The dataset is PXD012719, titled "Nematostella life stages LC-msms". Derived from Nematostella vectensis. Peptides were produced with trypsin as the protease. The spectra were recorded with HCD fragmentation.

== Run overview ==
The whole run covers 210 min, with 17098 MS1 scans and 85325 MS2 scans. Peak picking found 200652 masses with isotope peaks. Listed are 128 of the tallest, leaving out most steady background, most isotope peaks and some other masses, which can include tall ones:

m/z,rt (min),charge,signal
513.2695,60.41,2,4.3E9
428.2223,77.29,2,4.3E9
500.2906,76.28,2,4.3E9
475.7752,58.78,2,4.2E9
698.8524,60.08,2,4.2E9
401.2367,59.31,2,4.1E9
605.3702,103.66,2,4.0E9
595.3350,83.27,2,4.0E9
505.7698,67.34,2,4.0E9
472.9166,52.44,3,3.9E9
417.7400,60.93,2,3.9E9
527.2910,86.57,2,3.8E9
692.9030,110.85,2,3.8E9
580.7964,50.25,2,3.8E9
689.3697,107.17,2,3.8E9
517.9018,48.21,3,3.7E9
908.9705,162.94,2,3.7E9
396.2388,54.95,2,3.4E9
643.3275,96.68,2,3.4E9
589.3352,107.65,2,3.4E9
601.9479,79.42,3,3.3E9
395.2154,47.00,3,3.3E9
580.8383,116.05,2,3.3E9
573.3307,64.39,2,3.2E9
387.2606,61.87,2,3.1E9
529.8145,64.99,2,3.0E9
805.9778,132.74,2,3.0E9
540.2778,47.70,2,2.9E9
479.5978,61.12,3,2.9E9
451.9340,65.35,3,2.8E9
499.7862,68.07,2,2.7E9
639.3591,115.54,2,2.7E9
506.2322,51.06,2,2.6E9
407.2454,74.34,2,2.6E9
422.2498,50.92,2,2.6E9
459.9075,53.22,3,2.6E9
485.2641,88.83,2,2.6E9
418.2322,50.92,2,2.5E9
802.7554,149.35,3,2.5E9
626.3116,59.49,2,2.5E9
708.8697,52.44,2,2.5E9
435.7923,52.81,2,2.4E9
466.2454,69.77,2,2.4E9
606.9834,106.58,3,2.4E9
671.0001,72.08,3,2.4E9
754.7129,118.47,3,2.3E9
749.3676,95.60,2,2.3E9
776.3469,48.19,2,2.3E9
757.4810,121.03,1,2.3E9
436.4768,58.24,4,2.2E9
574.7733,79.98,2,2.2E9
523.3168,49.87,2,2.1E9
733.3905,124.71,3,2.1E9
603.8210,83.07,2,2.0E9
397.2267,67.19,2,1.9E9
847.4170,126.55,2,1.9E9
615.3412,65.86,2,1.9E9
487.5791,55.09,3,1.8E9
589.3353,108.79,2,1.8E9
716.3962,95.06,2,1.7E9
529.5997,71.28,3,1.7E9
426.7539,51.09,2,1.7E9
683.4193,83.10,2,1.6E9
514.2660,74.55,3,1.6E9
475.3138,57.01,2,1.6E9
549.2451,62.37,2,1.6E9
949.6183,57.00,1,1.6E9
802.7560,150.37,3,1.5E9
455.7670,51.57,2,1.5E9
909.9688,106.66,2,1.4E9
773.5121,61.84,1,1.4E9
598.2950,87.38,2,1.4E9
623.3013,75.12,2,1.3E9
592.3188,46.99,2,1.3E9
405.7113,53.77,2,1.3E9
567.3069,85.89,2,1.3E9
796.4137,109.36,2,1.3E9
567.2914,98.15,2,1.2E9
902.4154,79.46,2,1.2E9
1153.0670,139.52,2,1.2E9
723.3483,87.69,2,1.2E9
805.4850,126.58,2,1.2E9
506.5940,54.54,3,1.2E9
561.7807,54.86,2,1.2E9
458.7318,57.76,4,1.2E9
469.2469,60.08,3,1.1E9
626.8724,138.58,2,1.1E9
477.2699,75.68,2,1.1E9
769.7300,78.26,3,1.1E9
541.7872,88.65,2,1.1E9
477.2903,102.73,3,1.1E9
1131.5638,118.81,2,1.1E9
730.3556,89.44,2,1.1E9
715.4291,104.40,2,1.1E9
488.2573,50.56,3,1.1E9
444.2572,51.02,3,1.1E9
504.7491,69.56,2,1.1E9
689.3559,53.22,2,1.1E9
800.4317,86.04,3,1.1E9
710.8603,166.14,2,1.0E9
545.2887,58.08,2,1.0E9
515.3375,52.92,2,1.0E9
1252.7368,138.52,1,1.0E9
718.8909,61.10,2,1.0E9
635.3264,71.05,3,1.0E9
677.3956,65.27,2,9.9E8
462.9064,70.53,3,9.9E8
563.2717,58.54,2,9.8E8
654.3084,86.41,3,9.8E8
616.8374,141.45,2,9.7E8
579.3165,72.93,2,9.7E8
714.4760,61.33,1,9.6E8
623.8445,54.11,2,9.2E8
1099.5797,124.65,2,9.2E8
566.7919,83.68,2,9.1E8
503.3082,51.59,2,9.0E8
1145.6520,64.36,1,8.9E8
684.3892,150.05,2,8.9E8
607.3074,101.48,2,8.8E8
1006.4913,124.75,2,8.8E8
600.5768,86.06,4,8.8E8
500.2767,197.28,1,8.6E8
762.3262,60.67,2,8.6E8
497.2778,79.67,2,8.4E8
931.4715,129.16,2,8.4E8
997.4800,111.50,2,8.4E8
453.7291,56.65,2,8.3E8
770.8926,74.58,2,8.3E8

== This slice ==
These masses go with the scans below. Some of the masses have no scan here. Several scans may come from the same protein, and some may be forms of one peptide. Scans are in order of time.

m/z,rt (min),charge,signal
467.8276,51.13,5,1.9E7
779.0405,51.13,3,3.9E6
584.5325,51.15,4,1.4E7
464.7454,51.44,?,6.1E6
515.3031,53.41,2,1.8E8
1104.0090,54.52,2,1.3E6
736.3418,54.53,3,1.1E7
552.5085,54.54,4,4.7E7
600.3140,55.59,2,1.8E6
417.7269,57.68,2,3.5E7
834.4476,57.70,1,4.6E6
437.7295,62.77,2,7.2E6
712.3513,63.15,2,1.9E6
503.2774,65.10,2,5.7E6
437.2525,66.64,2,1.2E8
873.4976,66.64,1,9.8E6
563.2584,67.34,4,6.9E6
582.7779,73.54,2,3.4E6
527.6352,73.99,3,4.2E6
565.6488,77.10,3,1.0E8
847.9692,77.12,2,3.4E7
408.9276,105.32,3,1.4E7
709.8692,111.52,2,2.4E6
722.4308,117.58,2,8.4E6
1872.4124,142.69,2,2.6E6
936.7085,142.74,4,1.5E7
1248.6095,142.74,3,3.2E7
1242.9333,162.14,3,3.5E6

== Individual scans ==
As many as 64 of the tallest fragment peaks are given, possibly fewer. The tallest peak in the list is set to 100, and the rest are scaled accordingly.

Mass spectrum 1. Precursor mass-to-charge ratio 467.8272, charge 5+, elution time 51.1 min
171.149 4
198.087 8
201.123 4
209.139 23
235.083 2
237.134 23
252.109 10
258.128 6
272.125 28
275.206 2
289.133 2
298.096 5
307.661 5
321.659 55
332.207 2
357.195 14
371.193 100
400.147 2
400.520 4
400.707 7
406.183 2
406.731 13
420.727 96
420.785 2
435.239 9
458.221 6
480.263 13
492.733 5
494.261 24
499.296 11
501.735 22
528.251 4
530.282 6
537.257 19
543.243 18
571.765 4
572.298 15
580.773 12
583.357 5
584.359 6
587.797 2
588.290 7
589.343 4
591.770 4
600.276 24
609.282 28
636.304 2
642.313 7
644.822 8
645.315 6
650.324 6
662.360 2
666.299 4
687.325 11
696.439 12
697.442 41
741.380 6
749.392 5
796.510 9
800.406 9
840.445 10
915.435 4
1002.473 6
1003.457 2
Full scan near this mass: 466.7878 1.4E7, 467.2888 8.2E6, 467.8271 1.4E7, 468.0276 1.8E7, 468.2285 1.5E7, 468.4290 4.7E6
Sequences that fit:
  HNPGHVVVFMGSASDIDHC[+57.0215]KK | firm, 99%
Annotation: 209.139 internal HV-CO; 235.083 b2-NH3; 237.134 internal HV; 252.109 b2; 272.125 b5^2; 275.206 y2; 289.133 internal C[+57.0215]K; 298.096 internal HC[+57.0215]; 321.659 b6^2; 371.193 b7^2; 400.707 y6^2; 406.183 b4; 420.727 b8^2; 435.239 y3; 458.221 y7^2; 492.733 y8-H2O^2; 494.261 b9^2; 501.735 y8^2; 528.251 y9-H2O^2; 537.257 y9^2; 543.243 b5; 571.765 y10-H2O^2; 572.298 y4; 580.773 y10^2; 588.290 b11^2; 589.343 internal PGHVVV; 600.276 y11-H2O^2; 609.282 y11^2; 642.313 b6; 687.325 y5; 741.380 b7; 800.406 y6; 840.445 b8; 915.435 y7; 1002.473 y8

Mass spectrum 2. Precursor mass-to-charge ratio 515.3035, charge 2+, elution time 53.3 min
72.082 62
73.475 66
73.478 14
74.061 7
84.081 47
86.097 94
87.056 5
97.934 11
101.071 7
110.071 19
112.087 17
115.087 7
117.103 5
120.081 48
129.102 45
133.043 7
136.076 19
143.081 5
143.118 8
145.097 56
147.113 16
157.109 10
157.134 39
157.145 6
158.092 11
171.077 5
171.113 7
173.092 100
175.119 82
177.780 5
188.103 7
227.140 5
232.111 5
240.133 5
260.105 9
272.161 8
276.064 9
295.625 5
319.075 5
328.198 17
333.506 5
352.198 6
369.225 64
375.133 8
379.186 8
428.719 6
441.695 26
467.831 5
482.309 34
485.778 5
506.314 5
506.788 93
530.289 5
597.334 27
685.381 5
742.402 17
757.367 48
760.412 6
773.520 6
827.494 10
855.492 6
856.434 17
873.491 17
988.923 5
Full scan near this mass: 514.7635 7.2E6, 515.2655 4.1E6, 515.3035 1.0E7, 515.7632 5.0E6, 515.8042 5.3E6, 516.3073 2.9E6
Sequences that fit:
  RLNMAVGLR | good, 85%
  anything else | speculative, 15%
Annotation: 72.082 imm V; 86.097 imm L/I; 87.056 imm N; 112.087 imm R-NH3; 157.109 y1-H2O; 158.092 y1-NH3; 175.119 y1; 328.198 y3-NH3; 506.788 precursor-NH3^2; 685.381 b6; 742.402 b7; 760.412 y7; 827.494 a8; 855.492 b8; 873.491 y8
Probable second peptide in the scan: TAVC[+57.0215]DIPPR [z=2] - 173.092 b2; 272.161 b3; 369.225 y3; 482.309 y4; 597.334 y5; 757.367 y6; 856.434 y7

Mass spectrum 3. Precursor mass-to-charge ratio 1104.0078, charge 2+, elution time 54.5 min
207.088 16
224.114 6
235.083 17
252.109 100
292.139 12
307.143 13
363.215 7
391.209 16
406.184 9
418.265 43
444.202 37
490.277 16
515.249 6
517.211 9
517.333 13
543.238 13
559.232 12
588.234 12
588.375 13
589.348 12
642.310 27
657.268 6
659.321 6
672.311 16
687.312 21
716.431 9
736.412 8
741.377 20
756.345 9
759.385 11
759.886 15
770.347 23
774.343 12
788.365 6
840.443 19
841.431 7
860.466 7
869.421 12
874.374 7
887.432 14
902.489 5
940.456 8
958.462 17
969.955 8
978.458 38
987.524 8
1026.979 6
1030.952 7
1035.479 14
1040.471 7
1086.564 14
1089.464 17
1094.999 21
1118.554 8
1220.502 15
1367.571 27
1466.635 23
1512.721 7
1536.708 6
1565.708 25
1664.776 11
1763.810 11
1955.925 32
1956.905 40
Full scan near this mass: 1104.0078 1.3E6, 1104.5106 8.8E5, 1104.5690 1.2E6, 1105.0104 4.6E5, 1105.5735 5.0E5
Relative to scan 1, the neutral mass is about 128.10 Da lighter. Shared peaks include scan 1's b2, b4, b5, b6, b7 and b8. Moved by the same mass: that scan's y3 to 307.143 (y2 here), y4 to 444.202 (y3 here), y5 to 559.232 (y4 here), y6 to 672.311 (y5 here), y8 to 874.374 (y7 here).
Sequences that fit:
  HNPGHVVVFMGSASDIDHC[+57.0215]K | firm, 99%
Annotation: 224.114 a2; 235.083 b2-NH3; 252.109 b2; 292.139 internal PGH; 307.143 y2; 391.209 internal PGHV; 406.184 b4; 444.202 y3; 490.277 internal PGHVV; 515.249 a5; 543.238 b5; 559.232 y4; 589.348 internal PGHVVV; 642.310 b6; 672.311 y5; 741.377 b7; 840.443 b8; 874.374 y7; 969.955 y18-NH3^2; 978.458 y18^2; 987.524 b9; 1030.952 b19^2; 1035.479 y19^2; 1089.464 y10; 1094.999 precursor-H2O^2; 1118.554 b10; 1220.502 y11; 1367.571 y12; 1466.635 y13; 1565.708 y14; 1664.776 y15; 1763.810 b17; 1955.925 y18

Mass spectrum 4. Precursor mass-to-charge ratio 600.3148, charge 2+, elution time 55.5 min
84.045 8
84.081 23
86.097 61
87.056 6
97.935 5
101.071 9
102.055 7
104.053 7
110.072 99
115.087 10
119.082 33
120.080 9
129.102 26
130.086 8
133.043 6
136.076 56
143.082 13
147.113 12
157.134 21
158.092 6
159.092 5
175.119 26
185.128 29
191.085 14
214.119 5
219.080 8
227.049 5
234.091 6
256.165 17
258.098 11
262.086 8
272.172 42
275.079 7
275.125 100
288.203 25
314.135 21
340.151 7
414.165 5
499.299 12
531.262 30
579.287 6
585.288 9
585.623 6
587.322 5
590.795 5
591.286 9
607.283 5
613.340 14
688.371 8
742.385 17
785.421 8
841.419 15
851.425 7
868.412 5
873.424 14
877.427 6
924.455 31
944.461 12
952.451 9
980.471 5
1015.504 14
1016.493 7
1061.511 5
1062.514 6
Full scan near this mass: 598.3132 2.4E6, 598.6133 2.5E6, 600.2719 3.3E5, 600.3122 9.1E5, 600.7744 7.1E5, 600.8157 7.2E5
Sequences that fit:
  IAAAMENPNLR | firm, 99%
Annotation: 84.045 imm E-H2O; 86.097 imm L/I; 87.056 imm N; 102.055 imm E; 104.053 imm M; 157.134 a2; 158.092 y1-NH3; 175.119 y1; 185.128 b2; 214.119 internal AAA; 256.165 b3; 288.203 y2; 499.299 y4; 613.340 y5; 742.385 y6; 873.424 y7; 944.461 y8; 1015.504 y9

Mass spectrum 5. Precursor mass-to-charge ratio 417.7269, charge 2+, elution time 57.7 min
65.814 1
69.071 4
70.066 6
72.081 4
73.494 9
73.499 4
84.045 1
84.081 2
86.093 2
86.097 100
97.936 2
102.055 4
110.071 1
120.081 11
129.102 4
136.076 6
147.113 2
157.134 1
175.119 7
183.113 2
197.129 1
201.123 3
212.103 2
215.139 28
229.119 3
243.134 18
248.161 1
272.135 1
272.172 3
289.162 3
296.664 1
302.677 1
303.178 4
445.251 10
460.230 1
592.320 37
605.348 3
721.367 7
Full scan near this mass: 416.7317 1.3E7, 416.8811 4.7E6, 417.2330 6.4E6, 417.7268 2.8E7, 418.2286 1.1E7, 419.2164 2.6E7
Sequences that fit:
  IEFGVNR | firm, 99%
Annotation: 72.081 imm V; 84.045 imm E-H2O; 86.097 imm L/I; 102.055 imm E; 120.081 imm F; 175.119 y1; 215.139 a2; 243.134 b2; 272.135 y2-NH3; 289.162 y2; 296.664 y5^2; 445.251 y4; 592.320 y5; 721.367 y6

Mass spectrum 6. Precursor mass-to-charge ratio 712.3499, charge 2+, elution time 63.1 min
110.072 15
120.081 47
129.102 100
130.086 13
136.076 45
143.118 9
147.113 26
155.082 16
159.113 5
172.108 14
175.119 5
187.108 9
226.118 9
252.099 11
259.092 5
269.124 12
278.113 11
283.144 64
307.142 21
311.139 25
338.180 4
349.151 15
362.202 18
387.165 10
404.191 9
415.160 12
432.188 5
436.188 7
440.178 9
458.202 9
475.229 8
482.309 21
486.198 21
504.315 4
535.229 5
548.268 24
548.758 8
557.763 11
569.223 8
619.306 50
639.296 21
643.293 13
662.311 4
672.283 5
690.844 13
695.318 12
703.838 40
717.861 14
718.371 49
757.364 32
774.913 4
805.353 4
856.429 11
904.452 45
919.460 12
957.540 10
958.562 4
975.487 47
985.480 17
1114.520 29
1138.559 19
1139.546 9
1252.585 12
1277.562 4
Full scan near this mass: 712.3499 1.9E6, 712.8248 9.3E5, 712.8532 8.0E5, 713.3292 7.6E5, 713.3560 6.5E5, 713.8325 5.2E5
Sequences that fit:
  [+43.0058]-KNYAWVAGESQK | fair, 75%
  K[+43.0058]NYAWVAGESQK | speculative, 15%
Annotation (best match): 129.102 y1-H2O; 130.086 y1-NH3; 136.076 imm Y; 147.113 y1; 172.108 b1; 269.124 b2-NH3; 349.151 internal NYA; 362.202 y3; 432.188 b3-NH3; 535.229 internal NYAW; 548.268 y5; 619.306 y6; 639.296 b11^2; 703.838 precursor-NH3^2; 718.371 y7; 904.452 y8; 975.487 y9; 1138.559 y10; 1252.585 y11

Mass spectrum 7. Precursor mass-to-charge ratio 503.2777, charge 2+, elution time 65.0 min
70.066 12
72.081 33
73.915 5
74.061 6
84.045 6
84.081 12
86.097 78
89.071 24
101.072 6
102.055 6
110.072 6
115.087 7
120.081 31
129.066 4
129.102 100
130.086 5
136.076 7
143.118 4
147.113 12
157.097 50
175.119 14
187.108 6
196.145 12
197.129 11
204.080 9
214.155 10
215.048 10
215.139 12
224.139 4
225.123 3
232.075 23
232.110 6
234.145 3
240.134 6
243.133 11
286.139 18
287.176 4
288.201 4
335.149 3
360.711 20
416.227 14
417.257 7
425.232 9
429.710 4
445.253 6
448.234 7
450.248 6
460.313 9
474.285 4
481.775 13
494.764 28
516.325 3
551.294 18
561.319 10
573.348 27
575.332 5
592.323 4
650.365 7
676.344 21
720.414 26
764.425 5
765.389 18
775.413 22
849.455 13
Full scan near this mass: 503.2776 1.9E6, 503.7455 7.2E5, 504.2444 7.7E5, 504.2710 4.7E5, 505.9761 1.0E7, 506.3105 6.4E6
Sequences that fit:
  [+43.0058]-IEFGVNRK | good, 90%
Annotation: 72.081 imm V; 84.045 imm E-H2O; 84.081 imm K-NH3; 86.097 imm L/I; 102.055 imm E; 120.081 imm F; 129.102 a1; 130.086 y1-NH3; 147.113 y1; 157.097 b1; 286.139 b2; 287.176 y5^2; 360.711 y6^2; 416.227 y7-H2O^2; 417.257 y3; 425.232 y7^2; 494.764 precursor-NH3^2; 516.325 y4; 573.348 y5; 720.414 y6; 849.455 y7

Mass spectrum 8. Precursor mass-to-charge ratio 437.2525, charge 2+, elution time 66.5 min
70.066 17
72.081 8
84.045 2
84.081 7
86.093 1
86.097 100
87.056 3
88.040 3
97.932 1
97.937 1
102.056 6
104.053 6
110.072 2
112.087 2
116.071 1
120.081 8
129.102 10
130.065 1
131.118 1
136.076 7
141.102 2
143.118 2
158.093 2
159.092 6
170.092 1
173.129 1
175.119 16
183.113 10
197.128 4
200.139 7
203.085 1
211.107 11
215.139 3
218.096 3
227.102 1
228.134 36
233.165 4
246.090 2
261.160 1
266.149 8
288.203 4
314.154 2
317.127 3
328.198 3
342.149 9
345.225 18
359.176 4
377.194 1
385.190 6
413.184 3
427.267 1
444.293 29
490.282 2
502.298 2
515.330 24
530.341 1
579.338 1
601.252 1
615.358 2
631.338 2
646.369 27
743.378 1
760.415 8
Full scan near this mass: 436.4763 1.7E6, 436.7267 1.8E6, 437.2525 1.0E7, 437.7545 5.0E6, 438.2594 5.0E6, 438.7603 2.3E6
Sequences that fit:
  LNMAVGLR | firm, 99%
Annotation: 72.081 imm V; 86.097 imm L/I; 87.056 imm N; 104.053 imm M; 112.087 imm R-NH3; 158.093 y1-NH3; 175.119 y1; 200.139 a2; 203.085 internal MA; 211.107 b2-NH3; 218.096 internal NM-CO; 228.134 b2; 246.090 internal NM; 288.203 y2; 317.127 internal NMA; 328.198 y3-NH3; 342.149 b3-NH3; 345.225 y3; 359.176 b3; 413.184 b4-NH3; 427.267 y4-NH3; 444.293 y4; 515.330 y5; 646.369 y6; 760.415 y7

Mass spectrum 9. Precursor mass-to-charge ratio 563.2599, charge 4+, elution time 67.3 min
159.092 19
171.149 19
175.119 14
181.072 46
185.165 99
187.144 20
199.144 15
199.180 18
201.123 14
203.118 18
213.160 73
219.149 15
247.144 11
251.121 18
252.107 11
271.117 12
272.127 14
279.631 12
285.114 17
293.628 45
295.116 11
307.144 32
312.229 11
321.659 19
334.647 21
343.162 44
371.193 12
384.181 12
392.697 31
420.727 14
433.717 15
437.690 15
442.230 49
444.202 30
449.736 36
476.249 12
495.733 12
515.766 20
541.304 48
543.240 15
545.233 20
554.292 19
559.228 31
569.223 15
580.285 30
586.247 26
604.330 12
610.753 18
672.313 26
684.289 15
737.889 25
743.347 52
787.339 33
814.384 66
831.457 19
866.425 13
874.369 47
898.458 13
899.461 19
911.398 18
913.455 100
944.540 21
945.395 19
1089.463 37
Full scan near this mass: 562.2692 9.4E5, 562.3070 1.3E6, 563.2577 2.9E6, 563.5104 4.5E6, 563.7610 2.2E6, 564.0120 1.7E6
Relative to scan 3, this peptide measures about 43.01 Da heavier. Shared peaks include that scan's y2, y3, y4, y5, y7 and y10. Shifted by that mass: scan 3's b2 to 295.116, b5 to 586.247.
Sequences that fit:
  [+43.0058]-HNPGHVVVFMGSASDIDHC[+57.0215]K | fair, 80%
  anything else | speculative, 20%
Annotation: 171.149 internal VV-CO; 181.072 b1; 199.144 internal VV; 219.149 internal VF-CO; 247.144 internal VF; 285.114 b5-NH3^2; 293.628 b5^2; 295.116 b2; 307.144 y2; 334.647 b6-NH3^2; 343.162 b6^2; 384.181 b7-NH3^2; 392.697 b7^2; 433.717 b8-NH3^2; 437.690 y7^2; 442.230 b8^2; 444.202 y3; 515.766 b9^2; 545.233 y10^2; 559.228 y4; 569.223 b5-NH3; 586.247 b5; 610.753 y11^2; 672.313 y5; 684.289 y12^2; 787.339 y6; 866.425 b8-NH3; 874.369 y7; 1089.463 y10

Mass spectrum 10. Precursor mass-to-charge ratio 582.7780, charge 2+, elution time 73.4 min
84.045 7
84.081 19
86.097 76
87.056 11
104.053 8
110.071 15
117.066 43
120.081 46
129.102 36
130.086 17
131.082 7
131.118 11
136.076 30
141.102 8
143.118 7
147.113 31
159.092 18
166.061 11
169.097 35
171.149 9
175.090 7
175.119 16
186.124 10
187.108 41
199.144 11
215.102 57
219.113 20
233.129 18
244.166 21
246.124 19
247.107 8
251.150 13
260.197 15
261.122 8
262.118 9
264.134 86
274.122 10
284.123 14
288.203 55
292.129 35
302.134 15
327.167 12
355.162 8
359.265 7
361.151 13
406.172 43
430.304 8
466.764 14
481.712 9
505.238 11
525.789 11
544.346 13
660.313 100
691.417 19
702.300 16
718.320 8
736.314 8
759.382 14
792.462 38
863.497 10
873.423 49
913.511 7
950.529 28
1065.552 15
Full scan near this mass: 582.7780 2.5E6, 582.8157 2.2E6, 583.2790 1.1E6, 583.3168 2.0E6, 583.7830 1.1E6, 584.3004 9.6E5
Sequences that fit:
  [+57.0215]-SFNVPC[+57.0215]DLR | fair, 65%
  anything else | speculative, 35%
Annotation: 86.097 imm L/I; 87.056 imm N; 117.066 a1; 120.081 imm F; 175.119 y1; 262.118 internal FN; 264.134 a2; 274.122 b2-H2O; 288.203 y2; 292.129 b2; 406.172 b3; 505.238 b4; 660.313 y5; 759.382 y6; 873.423 y7

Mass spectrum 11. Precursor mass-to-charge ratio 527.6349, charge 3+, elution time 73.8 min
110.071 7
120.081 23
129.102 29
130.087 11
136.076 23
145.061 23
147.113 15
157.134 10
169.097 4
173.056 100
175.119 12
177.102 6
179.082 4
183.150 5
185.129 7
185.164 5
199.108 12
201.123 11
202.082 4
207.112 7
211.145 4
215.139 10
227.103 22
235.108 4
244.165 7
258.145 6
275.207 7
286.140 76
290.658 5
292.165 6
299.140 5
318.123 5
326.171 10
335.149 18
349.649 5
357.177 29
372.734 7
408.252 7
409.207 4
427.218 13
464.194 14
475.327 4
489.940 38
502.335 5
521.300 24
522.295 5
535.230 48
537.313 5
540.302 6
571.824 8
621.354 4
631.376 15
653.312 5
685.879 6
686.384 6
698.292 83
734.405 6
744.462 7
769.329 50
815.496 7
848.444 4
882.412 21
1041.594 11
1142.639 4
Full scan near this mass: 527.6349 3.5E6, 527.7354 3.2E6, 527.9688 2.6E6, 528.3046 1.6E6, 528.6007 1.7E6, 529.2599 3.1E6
Sequences that fit:
  LPEVTPEALEQVKK | firm, 99%
Annotation: 129.102 y1-H2O; 130.087 y1-NH3; 147.113 y1; 183.150 a2; 211.145 b2; 275.207 y2; 372.734 y6^2; 408.252 y7^2; 489.940 y13^3; 502.335 y4; 521.300 y9^2; 522.295 b5-H2O; 540.302 b5; 571.824 y10^2; 621.354 y11^2; 631.376 y5; 685.879 y12^2; 686.384 y12^2 M+1; 734.405 y13^2; 744.462 y6; 815.496 y7; 1041.594 y9; 1142.639 y10

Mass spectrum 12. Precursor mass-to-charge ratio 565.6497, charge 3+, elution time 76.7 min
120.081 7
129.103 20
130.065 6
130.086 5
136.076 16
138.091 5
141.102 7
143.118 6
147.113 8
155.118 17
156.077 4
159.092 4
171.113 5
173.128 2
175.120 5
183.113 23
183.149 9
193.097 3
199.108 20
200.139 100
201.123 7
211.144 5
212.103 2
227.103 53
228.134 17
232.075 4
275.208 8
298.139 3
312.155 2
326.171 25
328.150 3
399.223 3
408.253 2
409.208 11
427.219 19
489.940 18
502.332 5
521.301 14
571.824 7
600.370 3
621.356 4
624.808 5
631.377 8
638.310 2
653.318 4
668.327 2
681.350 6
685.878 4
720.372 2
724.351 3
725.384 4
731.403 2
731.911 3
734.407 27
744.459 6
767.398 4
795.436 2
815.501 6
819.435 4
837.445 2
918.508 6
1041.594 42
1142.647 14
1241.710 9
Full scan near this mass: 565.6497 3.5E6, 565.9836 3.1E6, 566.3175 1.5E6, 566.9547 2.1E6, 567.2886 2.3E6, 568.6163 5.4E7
Compared with scan 11, the neutral mass is about 114.04 Da heavier. The peaks in common include that scan's y9, y9^2, y10, y10^2, y11^2, y12^2, y13^2 and y13^3.
Sequences that fit:
  NLPEVTPEALEQVKK | firm, 99%
Annotation: 129.103 y1-H2O; 130.086 y1-NH3; 147.113 y1; 171.113 internal TP-CO; 173.128 internal VT-CO; 183.113 internal VT-H2O; 183.149 internal LP-CO; 199.108 internal TP; 200.139 a2; 201.123 internal VT; 211.144 internal LP; 227.103 internal PE; 228.134 b2; 275.208 y2; 298.139 internal PEA; 326.171 internal PEV; 328.150 internal TPE; 408.253 y7^2; 427.219 internal PEVT; 489.940 y13^3; 502.332 y4; 521.301 y9^2; 571.824 y10^2; 621.356 y11^2; 631.377 y5; 653.318 internal PEVTPE; 668.327 internal PEALEQ; 685.878 y12^2; 734.407 y13^2; 744.459 y6; 815.501 y7; 1041.594 y9; 1142.647 y10; 1241.710 y11

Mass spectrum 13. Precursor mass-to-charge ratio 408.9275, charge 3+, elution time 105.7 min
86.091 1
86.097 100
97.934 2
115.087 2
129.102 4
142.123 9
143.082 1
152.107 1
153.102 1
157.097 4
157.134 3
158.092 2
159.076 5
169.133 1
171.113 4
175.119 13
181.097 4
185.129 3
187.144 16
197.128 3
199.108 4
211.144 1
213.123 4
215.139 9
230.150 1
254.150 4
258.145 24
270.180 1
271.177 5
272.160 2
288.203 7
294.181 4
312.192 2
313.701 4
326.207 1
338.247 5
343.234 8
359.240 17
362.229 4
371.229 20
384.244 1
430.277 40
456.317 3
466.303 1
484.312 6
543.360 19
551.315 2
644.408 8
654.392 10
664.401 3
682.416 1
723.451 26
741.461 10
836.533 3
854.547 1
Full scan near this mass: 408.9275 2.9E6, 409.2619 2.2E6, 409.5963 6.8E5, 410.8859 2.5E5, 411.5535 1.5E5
Sequences that fit:
  VLIDAGLLAIAR | fair, 70%
  anything else | speculative, 30%
Annotation: 86.097 imm L/I; 157.134 internal LA-CO; 158.092 y1-NH3; 171.113 internal GL; 175.119 y1; 185.129 internal LA; 359.240 y3; 384.244 y8-NH3^2; 430.277 y4; 543.360 y5; 551.315 b6-H2O; 664.401 b7-H2O; 682.416 b7

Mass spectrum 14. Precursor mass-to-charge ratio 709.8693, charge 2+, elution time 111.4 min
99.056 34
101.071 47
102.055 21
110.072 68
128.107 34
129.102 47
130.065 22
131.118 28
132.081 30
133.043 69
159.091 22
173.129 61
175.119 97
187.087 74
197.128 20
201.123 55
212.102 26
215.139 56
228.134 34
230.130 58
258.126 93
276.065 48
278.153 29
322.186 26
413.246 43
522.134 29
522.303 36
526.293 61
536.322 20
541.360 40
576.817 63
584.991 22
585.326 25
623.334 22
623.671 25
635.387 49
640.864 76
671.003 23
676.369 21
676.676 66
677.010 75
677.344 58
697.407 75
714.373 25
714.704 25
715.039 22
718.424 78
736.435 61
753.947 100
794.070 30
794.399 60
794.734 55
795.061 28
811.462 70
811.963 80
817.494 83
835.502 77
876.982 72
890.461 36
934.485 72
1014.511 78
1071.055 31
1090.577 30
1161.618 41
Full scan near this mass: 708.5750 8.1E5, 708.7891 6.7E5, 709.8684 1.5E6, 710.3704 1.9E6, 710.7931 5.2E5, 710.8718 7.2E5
Sequences that fit:
  AWATVDVALVDMK | good, 90%
Annotation: 129.102 y1-H2O; 159.091 imm W; 230.130 a2; 258.126 b2; 278.153 y2; 676.369 y6; 890.461 y8; 1090.577 y10; 1161.618 y11

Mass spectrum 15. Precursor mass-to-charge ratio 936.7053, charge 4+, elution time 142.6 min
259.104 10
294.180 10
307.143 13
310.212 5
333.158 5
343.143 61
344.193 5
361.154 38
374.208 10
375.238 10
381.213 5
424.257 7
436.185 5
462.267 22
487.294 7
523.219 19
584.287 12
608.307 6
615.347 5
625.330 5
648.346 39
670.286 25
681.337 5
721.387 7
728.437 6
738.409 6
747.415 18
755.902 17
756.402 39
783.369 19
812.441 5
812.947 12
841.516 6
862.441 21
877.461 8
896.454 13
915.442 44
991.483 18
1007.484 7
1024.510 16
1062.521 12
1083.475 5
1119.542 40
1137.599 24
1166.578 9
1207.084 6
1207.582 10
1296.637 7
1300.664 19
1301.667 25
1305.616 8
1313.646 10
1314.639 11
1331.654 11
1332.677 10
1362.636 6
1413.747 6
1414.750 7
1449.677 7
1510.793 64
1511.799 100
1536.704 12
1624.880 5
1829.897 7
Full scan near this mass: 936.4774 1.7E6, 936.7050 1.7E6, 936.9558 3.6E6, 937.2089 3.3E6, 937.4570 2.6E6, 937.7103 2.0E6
Sequences that fit:
  SNGLGPVLSGNTSFPVINC[+57.0215]PPVSSGWGAEDVWSSLR | good, 90%
Annotation: 259.104 b3; 294.180 internal PPV; 310.212 internal PVL; 374.208 y6^2; 375.238 y3; 381.213 internal PPVS; 424.257 internal PVIN; 462.267 y4; 584.287 internal PVINC[+57.0215]; 608.307 b7-NH3; 625.330 b7; 648.346 y5; 681.337 internal PVINC[+57.0215]P; 721.387 b8-NH3; 738.409 b8; 747.415 y6; 862.441 y7; 915.442 y17^2; 991.483 y8; 1062.521 y9; 1119.542 y10; 1166.578 b13-H2O; 1207.084 y22^2; 1207.582 y22^2 M+1; 1305.616 y11; 1313.646 b14-H2O; 1314.639 b14-NH3; 1331.654 b14; 1362.636 y12; 1449.677 y13; 1536.704 y14; 1829.897 y17

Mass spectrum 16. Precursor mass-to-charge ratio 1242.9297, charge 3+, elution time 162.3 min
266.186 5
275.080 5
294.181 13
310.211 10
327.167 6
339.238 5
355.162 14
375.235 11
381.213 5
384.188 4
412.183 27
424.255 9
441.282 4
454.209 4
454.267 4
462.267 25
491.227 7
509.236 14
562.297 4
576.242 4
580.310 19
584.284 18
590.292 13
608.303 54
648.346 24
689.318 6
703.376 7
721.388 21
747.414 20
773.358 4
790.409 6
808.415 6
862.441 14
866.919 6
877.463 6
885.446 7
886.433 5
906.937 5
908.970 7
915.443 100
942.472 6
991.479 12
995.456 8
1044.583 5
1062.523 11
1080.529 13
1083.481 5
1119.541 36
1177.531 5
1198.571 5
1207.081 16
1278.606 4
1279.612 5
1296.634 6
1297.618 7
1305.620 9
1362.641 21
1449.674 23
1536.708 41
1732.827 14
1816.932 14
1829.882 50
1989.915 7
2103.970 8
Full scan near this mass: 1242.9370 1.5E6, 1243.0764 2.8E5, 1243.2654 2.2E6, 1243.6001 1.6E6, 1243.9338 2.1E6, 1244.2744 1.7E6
Compared with scan 15, this peptide measures about 17.02 Da lighter. Shared peaks include scan 15's y10, y11, y12, y13, y14, y17, y17^2 and y22^2. Moved by the same mass: that scan's b7 to 608.303, b8 to 721.388.
Sequences that fit:
  SN[-17.0265]GLGPVLSGNTSFPVINC[+57.0215]PPVSSGWGAEDVWSSLR | fair, 70%
  anything else | speculative, 30%
Annotation: 275.080 internal NC[+57.0215]; 294.181 internal PPV; 310.211 internal PVL; 327.167 a4; 355.162 b4; 375.235 y3; 381.213 internal PPVS; 384.188 a5; 412.183 b5; 424.255 internal PVIN; 454.209 internal C[+57.0215]PPV; 454.267 internal PVLSG; 462.267 y4; 491.227 b6-H2O; 509.236 b6; 580.310 a7; 584.284 internal PVINC[+57.0215]; 590.292 b7-H2O; 608.303 b7; 648.346 y5; 703.376 b8-H2O; 721.388 b8; 747.414 y6; 790.409 b9-H2O; 808.415 b9; 862.441 y7; 866.919 y16^2; 906.937 y17-NH3^2; 915.443 y17^2; 991.479 y8; 995.456 y18^2; 1062.523 y9; 1080.529 b12; 1119.541 y10; 1198.571 y22-NH3^2; 1207.081 y22^2; 1305.620 y11; 1362.641 y12; 1449.674 y13; 1536.708 y14; 1732.827 y16; 1829.882 y17; 1989.915 y18; 2103.970 y19

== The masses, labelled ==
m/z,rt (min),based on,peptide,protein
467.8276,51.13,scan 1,HNPGHVVVFMGSASDIDHC[+57.0215]KK,PurE domain-containing protein (A7T273)
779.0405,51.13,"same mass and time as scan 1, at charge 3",HNPGHVVVFMGSASDIDHC[+57.0215]KK,PurE domain-containing protein (A7T273)
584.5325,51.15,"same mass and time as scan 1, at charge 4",HNPGHVVVFMGSASDIDHC[+57.0215]KK,PurE domain-containing protein (A7T273)
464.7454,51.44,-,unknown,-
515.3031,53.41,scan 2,RLNMAVGLR,PurE domain-containing protein (A7T273)
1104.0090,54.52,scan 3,HNPGHVVVFMGSASDIDHC[+57.0215]K,PurE domain-containing protein (A7T273)
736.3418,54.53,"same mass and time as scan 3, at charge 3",HNPGHVVVFMGSASDIDHC[+57.0215]K,PurE domain-containing protein (A7T273)
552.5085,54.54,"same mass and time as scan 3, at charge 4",HNPGHVVVFMGSASDIDHC[+57.0215]K,PurE domain-containing protein (A7T273)
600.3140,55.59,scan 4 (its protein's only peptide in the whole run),IAAAMENPNLR,MIP18 family-like domain-containing protein (A7SPP5) (rests on one peptide)
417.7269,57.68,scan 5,IEFGVNR,PurE domain-containing protein (A7T273)
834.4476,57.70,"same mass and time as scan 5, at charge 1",IEFGVNR,PurE domain-containing protein (A7T273)
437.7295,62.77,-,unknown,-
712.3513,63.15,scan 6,[+43.0058]-KNYAWVAGESQK (site uncertain),PurE domain-containing protein (A7T273)
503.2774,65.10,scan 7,[+43.0058]-IEFGVNRK,PurE domain-containing protein (A7T273)
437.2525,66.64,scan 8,LNMAVGLR,PurE domain-containing protein (A7T273)
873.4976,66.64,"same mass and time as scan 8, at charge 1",LNMAVGLR,PurE domain-containing protein (A7T273)
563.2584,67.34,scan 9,[+43.0058]-HNPGHVVVFMGSASDIDHC[+57.0215]K (uncertain),"PurE domain-containing protein (A7T273), if the peptide is right"
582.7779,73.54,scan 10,[+57.0215]-SFNVPC[+57.0215]DLR (uncertain),"PurE domain-containing protein (A7T273), if the peptide is right"
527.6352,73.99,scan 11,LPEVTPEALEQVKK,PurE domain-containing protein (A7T273)
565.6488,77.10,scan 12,NLPEVTPEALEQVKK,PurE domain-containing protein (A7T273)
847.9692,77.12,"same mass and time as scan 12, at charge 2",NLPEVTPEALEQVKK,PurE domain-containing protein (A7T273)
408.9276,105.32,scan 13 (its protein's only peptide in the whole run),VLIDAGLLAIAR (uncertain),"STI1/HOP DP domain-containing protein (A7SC00), if the peptide is right (rests on one peptide)"
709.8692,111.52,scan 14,AWATVDVALVDMK,PurE domain-containing protein (A7T273)
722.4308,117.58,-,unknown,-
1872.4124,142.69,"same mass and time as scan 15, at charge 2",SNGLGPVLSGNTSFPVINC[+57.0215]PPVSSGWGAEDVWSSLR,PurE domain-containing protein (A7T273)
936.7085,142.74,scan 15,SNGLGPVLSGNTSFPVINC[+57.0215]PPVSSGWGAEDVWSSLR,PurE domain-containing protein (A7T273)
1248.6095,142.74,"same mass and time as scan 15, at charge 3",SNGLGPVLSGNTSFPVINC[+57.0215]PPVSSGWGAEDVWSSLR,PurE domain-containing protein (A7T273)
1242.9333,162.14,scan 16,SN[-17.0265]GLGPVLSGNTSFPVINC[+57.0215]PPVSSGWGAEDVWSSLR (uncertain),"PurE domain-containing protein (A7T273), if the peptide is right"

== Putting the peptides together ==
- Scans 1, 2, 3, 5, 6, 7, 8, 11, 12, 14 and 15: 11 peptides of PurE domain-containing protein (NEMVEDRAFT_v1g142804, A7T273). These scans cover residues 177-197, 231-256, 260-280, 329-364 and 403-411 of its 421 residues. Scans 9, 10 and 16 may belong here too.